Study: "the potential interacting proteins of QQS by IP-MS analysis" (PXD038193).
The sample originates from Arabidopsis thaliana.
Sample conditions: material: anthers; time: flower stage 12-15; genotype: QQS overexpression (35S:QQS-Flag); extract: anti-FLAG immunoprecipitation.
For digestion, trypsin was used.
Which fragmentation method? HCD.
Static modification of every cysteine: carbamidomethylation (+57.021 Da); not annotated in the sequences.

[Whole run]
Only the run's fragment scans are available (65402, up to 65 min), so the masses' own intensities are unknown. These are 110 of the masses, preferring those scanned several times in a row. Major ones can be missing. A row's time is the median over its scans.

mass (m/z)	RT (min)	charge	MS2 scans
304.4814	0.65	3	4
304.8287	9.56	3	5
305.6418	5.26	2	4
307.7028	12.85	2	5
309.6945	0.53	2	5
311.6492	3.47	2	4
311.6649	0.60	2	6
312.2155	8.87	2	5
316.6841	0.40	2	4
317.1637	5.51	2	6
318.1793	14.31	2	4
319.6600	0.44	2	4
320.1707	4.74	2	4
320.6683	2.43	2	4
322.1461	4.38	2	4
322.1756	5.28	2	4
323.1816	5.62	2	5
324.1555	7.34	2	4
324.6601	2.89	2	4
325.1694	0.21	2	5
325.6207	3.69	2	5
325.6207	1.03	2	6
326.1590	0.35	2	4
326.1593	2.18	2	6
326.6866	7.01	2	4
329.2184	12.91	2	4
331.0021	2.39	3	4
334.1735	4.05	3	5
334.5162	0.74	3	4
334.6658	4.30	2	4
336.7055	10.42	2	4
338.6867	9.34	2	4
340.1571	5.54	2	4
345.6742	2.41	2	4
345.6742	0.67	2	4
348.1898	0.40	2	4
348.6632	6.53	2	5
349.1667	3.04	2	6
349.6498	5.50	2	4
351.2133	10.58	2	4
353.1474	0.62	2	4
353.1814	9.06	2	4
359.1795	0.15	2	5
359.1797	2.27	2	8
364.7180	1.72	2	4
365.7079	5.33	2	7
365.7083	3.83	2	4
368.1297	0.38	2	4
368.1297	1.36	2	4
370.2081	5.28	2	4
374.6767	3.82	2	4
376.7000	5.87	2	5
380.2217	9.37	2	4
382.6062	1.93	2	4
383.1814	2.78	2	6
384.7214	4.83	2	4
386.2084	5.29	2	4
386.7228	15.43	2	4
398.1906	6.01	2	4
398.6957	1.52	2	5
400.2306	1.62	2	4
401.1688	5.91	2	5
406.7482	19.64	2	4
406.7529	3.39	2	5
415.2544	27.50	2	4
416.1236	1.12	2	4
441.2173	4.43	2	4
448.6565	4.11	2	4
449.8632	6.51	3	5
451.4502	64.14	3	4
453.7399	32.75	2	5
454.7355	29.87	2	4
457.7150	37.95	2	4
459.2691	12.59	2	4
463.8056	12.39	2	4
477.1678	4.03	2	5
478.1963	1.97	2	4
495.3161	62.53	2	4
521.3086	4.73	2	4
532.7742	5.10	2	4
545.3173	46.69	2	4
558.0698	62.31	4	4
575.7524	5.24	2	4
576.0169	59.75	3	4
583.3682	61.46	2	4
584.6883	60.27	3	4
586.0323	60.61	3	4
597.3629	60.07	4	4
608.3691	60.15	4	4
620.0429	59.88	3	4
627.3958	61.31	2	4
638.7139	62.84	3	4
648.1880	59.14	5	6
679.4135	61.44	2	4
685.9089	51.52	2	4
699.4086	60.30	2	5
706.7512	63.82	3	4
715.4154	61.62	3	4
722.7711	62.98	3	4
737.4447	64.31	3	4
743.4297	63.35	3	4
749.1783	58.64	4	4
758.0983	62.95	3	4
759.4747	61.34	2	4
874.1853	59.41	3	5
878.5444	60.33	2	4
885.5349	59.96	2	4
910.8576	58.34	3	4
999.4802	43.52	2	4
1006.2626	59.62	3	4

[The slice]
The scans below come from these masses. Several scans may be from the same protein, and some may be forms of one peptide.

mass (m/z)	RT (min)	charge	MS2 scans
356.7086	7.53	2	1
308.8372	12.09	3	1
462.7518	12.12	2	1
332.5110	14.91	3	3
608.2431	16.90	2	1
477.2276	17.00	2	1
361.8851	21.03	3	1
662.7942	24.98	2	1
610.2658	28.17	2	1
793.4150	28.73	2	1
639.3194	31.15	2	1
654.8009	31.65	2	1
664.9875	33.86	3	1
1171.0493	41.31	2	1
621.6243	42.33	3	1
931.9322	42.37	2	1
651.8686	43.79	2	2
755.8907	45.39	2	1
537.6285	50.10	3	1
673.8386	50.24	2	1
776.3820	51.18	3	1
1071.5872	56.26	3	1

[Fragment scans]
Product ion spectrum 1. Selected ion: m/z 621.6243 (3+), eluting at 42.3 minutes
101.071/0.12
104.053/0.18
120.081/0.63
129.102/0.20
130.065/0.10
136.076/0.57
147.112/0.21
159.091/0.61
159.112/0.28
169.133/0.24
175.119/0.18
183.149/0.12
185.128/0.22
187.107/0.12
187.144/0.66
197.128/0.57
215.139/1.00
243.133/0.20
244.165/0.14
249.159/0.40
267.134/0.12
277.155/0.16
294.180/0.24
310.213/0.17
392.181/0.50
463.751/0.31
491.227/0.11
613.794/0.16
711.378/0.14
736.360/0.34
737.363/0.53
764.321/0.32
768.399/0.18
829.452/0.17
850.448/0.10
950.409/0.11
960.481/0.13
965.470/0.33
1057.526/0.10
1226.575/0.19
First choice: AGGAQAIAAMAWGTDSCPK
Assignment confidence: 0.90
Competing matches: none in contention
Fragment matches:
101.07  a2
104.05  immonium M
129.10  y1-18
147.11  y1
159.09  immonium W
244.17  y2
491.23  y4
711.38  b9
764.32  y7
950.41  y8

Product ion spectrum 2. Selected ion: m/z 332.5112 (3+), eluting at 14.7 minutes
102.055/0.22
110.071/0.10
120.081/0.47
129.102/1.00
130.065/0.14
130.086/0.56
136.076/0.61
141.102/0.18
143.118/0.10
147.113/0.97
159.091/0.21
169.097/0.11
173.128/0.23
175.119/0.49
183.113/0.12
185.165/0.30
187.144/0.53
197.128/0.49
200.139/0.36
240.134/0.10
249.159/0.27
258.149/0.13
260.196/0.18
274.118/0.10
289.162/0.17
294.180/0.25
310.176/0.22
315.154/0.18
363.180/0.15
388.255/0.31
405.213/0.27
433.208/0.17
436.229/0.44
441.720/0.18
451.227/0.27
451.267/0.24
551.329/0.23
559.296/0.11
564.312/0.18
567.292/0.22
First choice: IKEWYEK
Assignment confidence: 0.55
Competing matches: none in contention
Fragment matches:
102.06  immonium E
129.10  y1-18
130.09  y1-17
136.08  immonium Y
147.11  y1
159.09  immonium W
258.15  y2-18
433.21  y6-17^2
441.72  y6^2

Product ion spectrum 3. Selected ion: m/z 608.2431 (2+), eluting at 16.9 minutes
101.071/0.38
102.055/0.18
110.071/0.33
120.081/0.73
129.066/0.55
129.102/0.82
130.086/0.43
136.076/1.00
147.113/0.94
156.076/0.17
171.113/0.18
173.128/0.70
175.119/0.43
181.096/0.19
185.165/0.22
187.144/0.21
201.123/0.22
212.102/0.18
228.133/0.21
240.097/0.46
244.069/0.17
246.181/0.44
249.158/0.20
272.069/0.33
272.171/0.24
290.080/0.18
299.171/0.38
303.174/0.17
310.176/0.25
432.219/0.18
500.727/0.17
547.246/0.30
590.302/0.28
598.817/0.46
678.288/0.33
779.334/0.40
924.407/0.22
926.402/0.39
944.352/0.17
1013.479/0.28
First choice: ECFTMDEQR
Assignment confidence: 0.99
Competing matches: none in contention
Fragment matches:
101.07  immonium Q
102.06  a1
120.08  immonium F
175.12  y1
272.07  b2-18
290.08  b2
303.17  y2
432.22  y3
547.25  y4
678.29  y5
779.33  y6
926.40  y7

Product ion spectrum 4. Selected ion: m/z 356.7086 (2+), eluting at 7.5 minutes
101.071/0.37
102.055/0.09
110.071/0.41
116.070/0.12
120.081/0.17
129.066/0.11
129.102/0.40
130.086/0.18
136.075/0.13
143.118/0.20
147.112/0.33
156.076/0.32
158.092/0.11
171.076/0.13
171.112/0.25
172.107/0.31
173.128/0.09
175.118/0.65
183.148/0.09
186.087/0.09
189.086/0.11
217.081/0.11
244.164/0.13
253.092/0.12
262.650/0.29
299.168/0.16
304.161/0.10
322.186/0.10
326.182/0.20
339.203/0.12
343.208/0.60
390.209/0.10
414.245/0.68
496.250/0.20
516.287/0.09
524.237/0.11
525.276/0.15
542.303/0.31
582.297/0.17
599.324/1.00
First choice: IGQARAP
Assignment confidence: 0.70
Competing matches: IQGARAP (prob. 0.05)
The peaks leave doubt about the order of one residue pair.
Fragment matches for the leading candidate:
101.07  immonium Q
116.07  y1
143.12  a2
158.09  internal GQ-28
171.11  b2
186.09  internal GQ
299.17  b3
326.18  y3-17
343.21  y3
414.25  y4
525.28  y5-17
542.30  y5
582.30  y6-17
599.32  y6

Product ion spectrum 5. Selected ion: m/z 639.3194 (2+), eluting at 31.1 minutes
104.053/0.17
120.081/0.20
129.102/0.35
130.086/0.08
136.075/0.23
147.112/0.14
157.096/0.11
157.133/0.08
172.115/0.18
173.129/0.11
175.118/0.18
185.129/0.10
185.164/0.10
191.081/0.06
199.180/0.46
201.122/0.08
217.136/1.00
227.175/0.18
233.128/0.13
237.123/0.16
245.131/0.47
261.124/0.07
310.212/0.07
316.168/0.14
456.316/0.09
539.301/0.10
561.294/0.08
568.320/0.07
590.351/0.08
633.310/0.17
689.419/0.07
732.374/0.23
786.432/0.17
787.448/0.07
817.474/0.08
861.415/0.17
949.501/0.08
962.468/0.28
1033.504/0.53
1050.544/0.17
First choice: MLATEVNASWR
Assignment confidence: 0.99
Competing matches: none in contention
Fragment matches:
104.05  immonium M
157.13  internal LA-28
175.12  y1
185.13  internal LA
217.14  a2
245.13  b2
316.17  b3
633.31  y5
732.37  y6
861.42  y7
962.47  y8
1033.50  y9
Apparently also in the isolation window: LITYGEGSPLVK (2+, m/z 638.86): y1 147.11, b2 227.18, y4 456.32, y8 786.43, y9 949.50, y10 1050.54

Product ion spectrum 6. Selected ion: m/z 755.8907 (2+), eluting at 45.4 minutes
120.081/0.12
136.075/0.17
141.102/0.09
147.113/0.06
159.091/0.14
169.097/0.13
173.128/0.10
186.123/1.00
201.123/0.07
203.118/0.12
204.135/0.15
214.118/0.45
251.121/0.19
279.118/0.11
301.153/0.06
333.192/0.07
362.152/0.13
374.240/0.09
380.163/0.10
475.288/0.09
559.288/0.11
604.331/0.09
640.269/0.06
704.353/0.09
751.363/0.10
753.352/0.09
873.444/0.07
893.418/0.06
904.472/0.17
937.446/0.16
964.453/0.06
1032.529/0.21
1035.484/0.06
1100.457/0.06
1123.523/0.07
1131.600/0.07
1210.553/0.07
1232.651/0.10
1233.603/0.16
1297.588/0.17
First choice: FMTVQSLTEEGLR
Assignment confidence: 0.90
Competing matches: none in contention
Fragment matches:
120.08  immonium F
251.12  a2
279.12  b2
362.15  b3-18
380.16  b3
704.35  y6
904.47  y8
1032.53  y9
1131.60  y10
1232.65  y11
Apparently also in the isolation window: NVSSWWM(+15.99)ETGLGK (2+, m/z 755.85): y1 147.11, y2 204.14, b2 214.12, b3 301.15, y4 374.24, y5 475.29, y6 604.33, y7 751.36, y8 937.45, y9 1123.52, y10 1210.55, y11 1297.59

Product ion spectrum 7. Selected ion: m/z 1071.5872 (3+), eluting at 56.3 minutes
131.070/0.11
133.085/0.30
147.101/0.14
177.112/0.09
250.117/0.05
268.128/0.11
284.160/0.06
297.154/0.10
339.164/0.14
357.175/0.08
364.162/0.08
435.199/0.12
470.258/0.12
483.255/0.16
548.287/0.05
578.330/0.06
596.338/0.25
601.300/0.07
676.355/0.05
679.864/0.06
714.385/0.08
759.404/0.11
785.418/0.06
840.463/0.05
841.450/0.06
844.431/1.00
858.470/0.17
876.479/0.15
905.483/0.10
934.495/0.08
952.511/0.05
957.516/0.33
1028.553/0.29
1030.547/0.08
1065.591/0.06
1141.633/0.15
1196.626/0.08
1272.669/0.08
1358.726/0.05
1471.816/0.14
First choice: SIGSVGLYVPGGTAVLPSTALMLAIPAQIAGCK
Assignment confidence: 0.90
Competing matches: none in contention
Fragment matches:
297.15  internal PAQ
357.18  internal PSTA
364.16  y3
435.20  y4
470.26  internal PSTAL
483.26  b6-18
548.29  y5
596.34  b7-18
601.30  internal PSTALM
759.40  b8-18
844.43  y8
858.47  b9-18
876.48  b9
957.52  y9
1028.55  y10
1030.55  b11
1065.59  parent-18^3
1141.63  y11
1272.67  y12
1358.73  b15
1471.82  b16

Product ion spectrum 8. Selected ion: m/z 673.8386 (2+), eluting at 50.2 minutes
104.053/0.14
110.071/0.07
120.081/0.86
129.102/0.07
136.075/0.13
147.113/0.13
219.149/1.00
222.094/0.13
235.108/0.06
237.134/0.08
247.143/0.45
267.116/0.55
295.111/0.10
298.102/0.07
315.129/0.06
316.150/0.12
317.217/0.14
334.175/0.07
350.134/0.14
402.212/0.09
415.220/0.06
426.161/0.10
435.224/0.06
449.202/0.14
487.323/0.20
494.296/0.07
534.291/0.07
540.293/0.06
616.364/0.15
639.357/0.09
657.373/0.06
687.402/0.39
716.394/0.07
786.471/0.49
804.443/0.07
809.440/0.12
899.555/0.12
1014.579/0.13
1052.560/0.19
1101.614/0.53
First choice: MYSGVSLDSFLK
Assignment confidence: 0.90
Competing matches: none in contention
Fragment matches:
104.05  immonium M
120.08  immonium F
129.10  y1-18
136.08  immonium Y
147.11  y1
267.12  a2
295.11  b2
316.15  internal SLD
350.13  internal DSF
415.22  internal VSLD
494.30  y4
809.44  y7
1052.56  y10
Apparently also in the isolation window: VFSDIVAEGLGIK (2+, m/z 674.38): b2 247.14, y3 317.22, b3 334.18, b4 449.20, y5 487.32, y6 616.36, y7 687.40, y8 786.47, y9 899.56, y10 1014.58, y11 1101.61

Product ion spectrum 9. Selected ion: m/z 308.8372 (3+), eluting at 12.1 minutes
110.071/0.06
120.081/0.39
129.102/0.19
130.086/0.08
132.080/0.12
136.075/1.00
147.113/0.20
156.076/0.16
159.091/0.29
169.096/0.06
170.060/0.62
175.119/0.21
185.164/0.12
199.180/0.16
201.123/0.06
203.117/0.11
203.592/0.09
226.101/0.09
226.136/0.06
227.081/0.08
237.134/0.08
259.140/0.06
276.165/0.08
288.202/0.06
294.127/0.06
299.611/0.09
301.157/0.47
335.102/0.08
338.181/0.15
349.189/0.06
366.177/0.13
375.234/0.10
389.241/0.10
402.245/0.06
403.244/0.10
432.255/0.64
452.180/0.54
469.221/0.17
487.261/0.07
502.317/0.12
First choice: VHEIPAMK
Assignment confidence: 0.90
Competing matches: none in contention
Fragment matches:
110.07  immonium H
129.10  y1-18
130.09  y1-17
147.11  y1
237.13  b2
338.18  a3
349.19  y3
366.18  b3

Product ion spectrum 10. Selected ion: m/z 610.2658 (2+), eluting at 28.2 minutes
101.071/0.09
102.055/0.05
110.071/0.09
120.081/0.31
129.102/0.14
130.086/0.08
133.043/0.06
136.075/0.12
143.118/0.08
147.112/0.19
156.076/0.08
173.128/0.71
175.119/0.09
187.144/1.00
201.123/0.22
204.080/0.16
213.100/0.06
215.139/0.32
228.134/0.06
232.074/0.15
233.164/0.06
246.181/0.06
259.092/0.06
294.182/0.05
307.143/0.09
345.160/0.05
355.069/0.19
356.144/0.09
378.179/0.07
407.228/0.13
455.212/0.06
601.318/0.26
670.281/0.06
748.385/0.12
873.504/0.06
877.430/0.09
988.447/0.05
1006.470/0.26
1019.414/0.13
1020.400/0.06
First choice: SLSDFYEACK
Assignment confidence: 0.99
Competing matches: none in contention
Fragment matches:
102.06  immonium E
120.08  immonium F
129.10  y1-18
130.09  y1-17
133.04  immonium C(cam)
136.08  immonium Y
147.11  y1
173.13  a2
201.12  b2
307.14  y2
378.18  y3
670.28  y5
1019.41  y8
Apparently also in the isolation window: TLEEFPEEVK (2+, m/z 610.81): b2 215.14, y2 246.18, y5 601.32, y6 748.39, y7 877.43, y8 1006.47

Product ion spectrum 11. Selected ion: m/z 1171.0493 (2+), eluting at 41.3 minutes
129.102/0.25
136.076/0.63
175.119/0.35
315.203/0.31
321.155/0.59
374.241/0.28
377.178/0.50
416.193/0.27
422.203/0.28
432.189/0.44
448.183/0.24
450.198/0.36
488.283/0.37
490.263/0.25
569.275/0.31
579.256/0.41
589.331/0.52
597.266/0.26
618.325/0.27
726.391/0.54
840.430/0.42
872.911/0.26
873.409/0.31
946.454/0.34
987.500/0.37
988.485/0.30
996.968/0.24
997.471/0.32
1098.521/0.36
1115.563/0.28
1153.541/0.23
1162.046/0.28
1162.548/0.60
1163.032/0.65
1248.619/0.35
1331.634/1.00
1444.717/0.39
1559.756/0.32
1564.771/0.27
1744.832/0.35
First choice: GAGYTFGQDISEQFNHTNNLK
Assignment confidence: 0.99
Competing matches: none in contention
Fragment matches:
129.10  y1-18
136.08  immonium Y
374.24  y3
422.20  a5
432.19  b5-18
448.18  internal FGQD
450.20  b5
488.28  y4
569.28  a6
579.26  b6-18
589.33  y5
597.27  b6
726.39  y6
840.43  y7
872.91  y15^2
873.41  y15^2 M+1
946.45  y16^2
987.50  y8
996.97  y17^2
997.47  y17^2 M+1
1098.52  y9-17
1115.56  y9
1162.05  parent-18^2
1162.55  parent-17^2
1331.63  y11
1444.72  y12
1559.76  y13
1744.83  y15

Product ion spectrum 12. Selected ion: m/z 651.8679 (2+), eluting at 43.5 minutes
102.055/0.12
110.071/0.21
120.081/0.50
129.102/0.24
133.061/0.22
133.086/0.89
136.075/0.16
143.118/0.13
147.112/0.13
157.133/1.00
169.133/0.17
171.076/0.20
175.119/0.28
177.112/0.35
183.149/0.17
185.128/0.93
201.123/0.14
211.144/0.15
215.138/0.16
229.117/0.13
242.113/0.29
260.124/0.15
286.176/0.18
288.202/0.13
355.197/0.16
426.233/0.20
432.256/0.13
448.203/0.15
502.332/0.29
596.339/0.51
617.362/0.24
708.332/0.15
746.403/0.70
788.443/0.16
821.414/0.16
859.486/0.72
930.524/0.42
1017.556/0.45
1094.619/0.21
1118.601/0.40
First choice: ALTSAIEDTIIR
Assignment confidence: 0.99
Competing matches: none in contention
Fragment matches:
102.06  immonium E
157.13  a2
175.12  y1
185.13  b2
215.14  internal LT
242.11  internal TSA-18
260.12  internal TSA
286.18  b3
288.20  y2
355.20  b4-18
426.23  b5-18
502.33  y4
617.36  y5
746.40  y6
859.49  y7
930.52  y8
1017.56  y9
1118.60  y10

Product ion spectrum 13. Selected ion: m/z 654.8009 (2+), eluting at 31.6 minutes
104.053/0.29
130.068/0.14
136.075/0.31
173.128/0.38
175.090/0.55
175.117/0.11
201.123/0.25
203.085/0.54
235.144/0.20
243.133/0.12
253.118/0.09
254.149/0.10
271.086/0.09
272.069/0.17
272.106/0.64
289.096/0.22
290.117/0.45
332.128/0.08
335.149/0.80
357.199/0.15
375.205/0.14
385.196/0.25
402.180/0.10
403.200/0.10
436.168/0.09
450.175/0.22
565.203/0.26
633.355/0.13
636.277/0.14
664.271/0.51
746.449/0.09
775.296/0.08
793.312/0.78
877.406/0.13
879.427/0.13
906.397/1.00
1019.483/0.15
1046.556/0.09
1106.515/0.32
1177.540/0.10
First choice: MASILEVDDCR
Assignment confidence: 0.99
Competing matches: none in contention
Fragment matches:
104.05  immonium M
173.13  internal SI-28
175.09  a2
175.12  y1
201.12  internal SI
203.09  b2
243.13  internal LE
272.11  b3-18
290.12  b3
335.15  y2
375.21  a4
403.20  b4
450.18  y3
565.20  y4
664.27  y5
775.30  y6-18
793.31  y6
906.40  y7
1019.48  y8
1106.52  y9
1177.54  y10

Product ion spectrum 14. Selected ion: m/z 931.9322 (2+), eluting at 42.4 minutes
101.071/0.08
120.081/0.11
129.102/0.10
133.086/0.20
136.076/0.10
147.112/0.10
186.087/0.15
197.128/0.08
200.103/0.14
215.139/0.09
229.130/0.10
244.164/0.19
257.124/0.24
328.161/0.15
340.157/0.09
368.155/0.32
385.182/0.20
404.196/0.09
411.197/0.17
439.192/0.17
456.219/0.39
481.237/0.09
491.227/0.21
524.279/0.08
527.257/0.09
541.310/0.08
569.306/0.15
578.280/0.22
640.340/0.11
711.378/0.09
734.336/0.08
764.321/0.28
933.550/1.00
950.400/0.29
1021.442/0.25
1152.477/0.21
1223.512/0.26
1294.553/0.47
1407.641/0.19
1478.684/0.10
Same neutral mass as scan 1, in a different charge state and at about the same time. Shared peaks include that scan's b9, y1, y2, y4, y7 and y8.
First choice: AGGAQAIAAMAWGTDSCPK
Assignment confidence: 0.99
Competing matches: none in contention
Fragment matches:
101.07  a2
129.10  y1-18
147.11  y1
186.09  b3
200.10  internal AQ
229.13  a4
244.16  y2
257.12  b4
328.16  internal GAQA
368.16  b5-17
385.18  b5
404.20  y3
439.19  b6-17
456.22  b6
491.23  y4
541.31  a7
569.31  b7
640.34  b8
711.38  b9
764.32  y7
950.40  y8
1021.44  y9
1152.48  y10
1223.51  y11
1294.55  y12
1407.64  y13
1478.68  y14

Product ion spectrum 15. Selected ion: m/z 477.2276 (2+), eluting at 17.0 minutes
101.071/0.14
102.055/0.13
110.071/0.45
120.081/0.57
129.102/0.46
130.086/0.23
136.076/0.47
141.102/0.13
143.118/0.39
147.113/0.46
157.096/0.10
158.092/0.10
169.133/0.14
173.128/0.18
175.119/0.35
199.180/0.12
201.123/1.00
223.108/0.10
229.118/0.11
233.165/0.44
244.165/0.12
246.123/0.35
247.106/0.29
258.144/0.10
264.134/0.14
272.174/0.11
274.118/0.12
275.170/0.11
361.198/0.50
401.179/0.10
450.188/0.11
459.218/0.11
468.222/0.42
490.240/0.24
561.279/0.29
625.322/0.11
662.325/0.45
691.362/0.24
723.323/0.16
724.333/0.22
First choice: QYTAEWR
Assignment confidence: 0.99
Competing matches: none in contention
Fragment matches:
101.07  a1
102.06  immonium E
136.08  immonium Y
158.09  y1-17
175.12  y1
264.13  a2
274.12  b2-18
361.20  y2
468.22  parent-18^2
490.24  y3
561.28  y4
662.33  y5

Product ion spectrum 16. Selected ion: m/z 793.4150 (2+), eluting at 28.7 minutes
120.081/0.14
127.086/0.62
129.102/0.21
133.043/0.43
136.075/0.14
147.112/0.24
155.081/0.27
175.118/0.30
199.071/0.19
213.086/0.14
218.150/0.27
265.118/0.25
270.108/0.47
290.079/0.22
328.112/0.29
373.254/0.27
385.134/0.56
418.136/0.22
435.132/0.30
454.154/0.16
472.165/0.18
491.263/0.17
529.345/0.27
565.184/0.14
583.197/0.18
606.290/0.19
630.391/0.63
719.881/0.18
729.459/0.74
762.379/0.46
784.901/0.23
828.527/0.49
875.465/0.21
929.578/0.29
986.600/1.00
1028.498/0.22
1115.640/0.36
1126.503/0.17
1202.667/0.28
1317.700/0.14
First choice: FPTLVSHQESLEAK
Assignment confidence: 0.90
Competing matches: none in contention
Fragment matches:
120.08  immonium F
129.10  y1-18
147.11  y1
218.15  y2
719.88  y13^2
784.90  parent-17^2
1028.50  y9
Apparently also in the isolation window: EYCEQLGVDACIK (2+, m/z 792.85): y4 491.26, y5 606.29, y7 762.38, y8 875.47

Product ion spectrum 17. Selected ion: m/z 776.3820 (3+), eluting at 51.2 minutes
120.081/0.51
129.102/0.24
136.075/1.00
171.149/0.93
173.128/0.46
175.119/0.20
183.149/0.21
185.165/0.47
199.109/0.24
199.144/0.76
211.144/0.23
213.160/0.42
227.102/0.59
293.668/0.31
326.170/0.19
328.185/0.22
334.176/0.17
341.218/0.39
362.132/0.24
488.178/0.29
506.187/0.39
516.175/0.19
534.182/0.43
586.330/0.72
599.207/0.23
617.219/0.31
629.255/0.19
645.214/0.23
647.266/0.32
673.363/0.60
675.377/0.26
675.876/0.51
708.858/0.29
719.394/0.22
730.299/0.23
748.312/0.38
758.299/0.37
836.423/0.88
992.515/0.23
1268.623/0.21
First choice: VLMDTFFGPPETGVYSPSVQR
Assignment confidence: 0.90
Competing matches: none in contention
Fragment matches:
120.08  immonium F
136.08  immonium Y
175.12  y1
185.17  a2
213.16  b2
293.67  y5^2
586.33  y5
673.36  y6
708.86  y13^2
836.42  y7
992.52  y9

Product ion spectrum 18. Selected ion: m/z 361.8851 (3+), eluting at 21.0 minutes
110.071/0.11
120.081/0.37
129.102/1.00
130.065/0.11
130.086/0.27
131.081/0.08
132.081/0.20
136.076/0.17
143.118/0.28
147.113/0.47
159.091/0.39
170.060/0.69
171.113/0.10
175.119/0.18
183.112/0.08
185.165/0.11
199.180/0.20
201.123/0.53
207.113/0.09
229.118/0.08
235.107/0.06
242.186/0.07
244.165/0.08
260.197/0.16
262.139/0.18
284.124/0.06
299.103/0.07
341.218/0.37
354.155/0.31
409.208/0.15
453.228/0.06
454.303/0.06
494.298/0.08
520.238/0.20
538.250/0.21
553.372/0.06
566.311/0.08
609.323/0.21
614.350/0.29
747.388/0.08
First choice: DLIKPGEIAK
Assignment confidence: 0.90
Competing matches: none in contention
Fragment matches:
129.10  y1-18
130.09  y1-17
147.11  y1
201.12  a2
229.12  b2
614.35  y6

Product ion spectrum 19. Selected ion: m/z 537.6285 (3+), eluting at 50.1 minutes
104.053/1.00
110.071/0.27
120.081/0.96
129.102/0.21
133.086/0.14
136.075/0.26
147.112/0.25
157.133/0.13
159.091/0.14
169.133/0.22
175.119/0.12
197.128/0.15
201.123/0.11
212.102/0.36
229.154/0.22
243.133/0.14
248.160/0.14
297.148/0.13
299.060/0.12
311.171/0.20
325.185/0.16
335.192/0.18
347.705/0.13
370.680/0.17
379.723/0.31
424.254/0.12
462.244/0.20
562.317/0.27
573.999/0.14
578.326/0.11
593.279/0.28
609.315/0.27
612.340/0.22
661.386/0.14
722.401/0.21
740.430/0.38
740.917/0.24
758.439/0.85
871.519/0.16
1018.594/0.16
First choice: MPNIHFLPVNLSTK
Assignment confidence: 0.99
Competing matches: none in contention
Fragment matches:
104.05  immonium M
110.07  immonium H
120.08  immonium F
129.10  y1-18
147.11  y1
169.13  internal PV-28
197.13  internal PV
201.12  internal LS
212.10  internal PN
248.16  y2
297.15  b5^2
311.17  internal PVN
325.19  internal PNI
335.19  y3
370.68  b6^2
379.72  y7^2
424.25  internal LPVN
462.24  internal PNIH
562.32  y5
578.33  y10^2
593.28  b5
609.32  internal PNIHF
661.39  y6
722.40  internal PNIHFL
758.44  y7
871.52  y8
1018.59  y9

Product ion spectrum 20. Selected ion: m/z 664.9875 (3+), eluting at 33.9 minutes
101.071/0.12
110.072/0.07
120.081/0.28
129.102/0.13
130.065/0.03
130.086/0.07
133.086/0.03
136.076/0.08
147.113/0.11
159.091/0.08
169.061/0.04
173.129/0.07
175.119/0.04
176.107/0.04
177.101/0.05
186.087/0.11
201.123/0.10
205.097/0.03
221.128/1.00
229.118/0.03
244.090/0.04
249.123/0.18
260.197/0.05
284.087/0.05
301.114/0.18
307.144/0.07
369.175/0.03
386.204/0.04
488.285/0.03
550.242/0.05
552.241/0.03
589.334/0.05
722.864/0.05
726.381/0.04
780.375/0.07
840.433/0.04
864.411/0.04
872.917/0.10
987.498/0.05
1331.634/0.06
Compared with scan 11, the neutral mass is about 348.14 Da lighter. Recurring here: scan 11's y4, y5, y7, y8, y11 and y15^2. Moved by the same mass: scan 11's b6 to 249.12 (b2 here).
First choice: TFGQDISEQFNHTNNLK
Assignment confidence: 0.99
Competing matches: none in contention
Fragment matches:
101.07  immonium Q
110.07  immonium H
120.08  immonium F
129.10  y1-18
130.09  y1-17
147.11  y1
173.13  internal IS-28
177.10  internal FG-28
186.09  internal GQ
201.12  internal IS
205.10  internal FG
221.13  a2
229.12  internal DI
249.12  b2
260.20  y2
301.11  internal GQD
488.29  y4
589.33  y5
722.86  y12^2
780.38  y13^2
840.43  y7
864.41  y15-17^2
872.92  y15^2
987.50  y8
1331.63  y11

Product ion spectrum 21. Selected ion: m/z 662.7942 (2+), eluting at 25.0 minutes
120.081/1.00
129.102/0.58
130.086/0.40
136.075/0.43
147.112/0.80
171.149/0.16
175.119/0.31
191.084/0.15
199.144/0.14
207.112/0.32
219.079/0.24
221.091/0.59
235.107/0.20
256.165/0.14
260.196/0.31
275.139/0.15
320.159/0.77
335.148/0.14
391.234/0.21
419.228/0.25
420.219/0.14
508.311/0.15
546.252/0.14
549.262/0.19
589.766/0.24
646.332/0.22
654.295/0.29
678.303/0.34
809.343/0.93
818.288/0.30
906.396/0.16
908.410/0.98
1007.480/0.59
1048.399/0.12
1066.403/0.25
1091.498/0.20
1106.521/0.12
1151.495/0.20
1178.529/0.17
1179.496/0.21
First choice: M(+15.99)ASILEVDDCR
Assignment confidence: 0.30
Competing matches: none in contention
Fragment matches:
175.12  y1
191.08  a2
219.08  b2
335.15  y2
906.40  y7
1106.52  y9

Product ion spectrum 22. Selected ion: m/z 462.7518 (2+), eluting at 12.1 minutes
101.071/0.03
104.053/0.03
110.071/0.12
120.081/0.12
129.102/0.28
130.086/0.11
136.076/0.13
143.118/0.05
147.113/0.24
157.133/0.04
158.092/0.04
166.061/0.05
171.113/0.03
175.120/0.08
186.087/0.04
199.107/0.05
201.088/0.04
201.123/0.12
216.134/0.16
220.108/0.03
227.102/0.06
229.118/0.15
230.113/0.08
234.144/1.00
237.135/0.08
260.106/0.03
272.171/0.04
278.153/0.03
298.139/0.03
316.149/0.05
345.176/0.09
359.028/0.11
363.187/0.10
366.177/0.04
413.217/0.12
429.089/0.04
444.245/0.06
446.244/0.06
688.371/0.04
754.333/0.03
The same neutral mass as scan 9, in a different charge state and at about the same time. Recurring here: that scan's b2, b3 and y1.
First choice: VHEIPAMK
Assignment confidence: 0.99
Competing matches: none in contention
Fragment matches:
104.05  immonium M
110.07  immonium H
129.10  y1-18
130.09  y1-17
147.11  y1
237.14  b2
278.15  y2
366.18  b3
413.22  y7^2
446.24  y4
688.37  y6

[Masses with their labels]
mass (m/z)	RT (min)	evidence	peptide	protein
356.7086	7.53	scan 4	IGQARAP (uncertain)	-
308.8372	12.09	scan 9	VHEIPAMK	RPL18C (or a close relative)
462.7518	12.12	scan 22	VHEIPAMK	RPL18C (or a close relative)
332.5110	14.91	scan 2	IKEWYEK (uncertain)	-
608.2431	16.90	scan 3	ECFTMDEQR	TWN2
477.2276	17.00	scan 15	QYTAEWR	TWN2
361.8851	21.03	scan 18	DLIKPGEIAK	At5g66470
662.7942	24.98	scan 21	M(+15.99)ASILEVDDCR (only a guess)	PP2A3 (or a close relative), if the peptide is right
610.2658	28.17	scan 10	SLSDFYEACK	At2g01600
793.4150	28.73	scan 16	FPTLVSHQESLEAK	RPL10AB
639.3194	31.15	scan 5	MLATEVNASWR	At2g26230
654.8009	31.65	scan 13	MASILEVDDCR	PP2A3 (or a close relative)
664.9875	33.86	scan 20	TFGQDISEQFNHTNNLK	PP2A3 (or a close relative)
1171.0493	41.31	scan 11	GAGYTFGQDISEQFNHTNNLK	PP2A3 (or a close relative)
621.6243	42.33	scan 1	AGGAQAIAAMAWGTDSCPK	HISN8
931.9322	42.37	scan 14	AGGAQAIAAMAWGTDSCPK	HISN8
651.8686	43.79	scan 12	ALTSAIEDTIIR	TWN2
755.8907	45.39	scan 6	FMTVQSLTEEGLR	HISN8
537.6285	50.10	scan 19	MPNIHFLPVNLSTK	At2g26230
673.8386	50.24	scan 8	MYSGVSLDSFLK	HISN8
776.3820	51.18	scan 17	VLMDTFFGPPETGVYSPSVQR	At2g26230
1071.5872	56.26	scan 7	SIGSVGLYVPGGTAVLPSTALMLAIPAQIAGCK	HISN8

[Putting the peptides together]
- Scans 1, 6, 7, 8 and 14: 4 peptides of Histidinol dehydrogenase, chloroplastic (HISN8, Q9C5U8). These scans cover residues 148-180, 213-231 and 407-431 of its 466 residues.
- Scans 3, 12 and 15: 3 peptides of Valine--tRNA ligase, mitochondrial 1 (TWN2, P93736). These scans cover residues 188-199, 276-284 and 540-546 of its 1108 residues.
- Scans 5, 17 and 19: 3 peptides of Uricase (At2g26230, O04420). These scans cover residues 183-193, 219-239 and 262-275 of its 309 residues.
- Scans 11, 13 and 20: 3 peptides of Serine/threonine-protein phosphatase PP2A-3 catalytic subunit (PP2A3, Q07100). These scans cover residues 219-239 and 276-286 of its 313 residues. Each could also come from a close relative. Scan 21 may belong here too.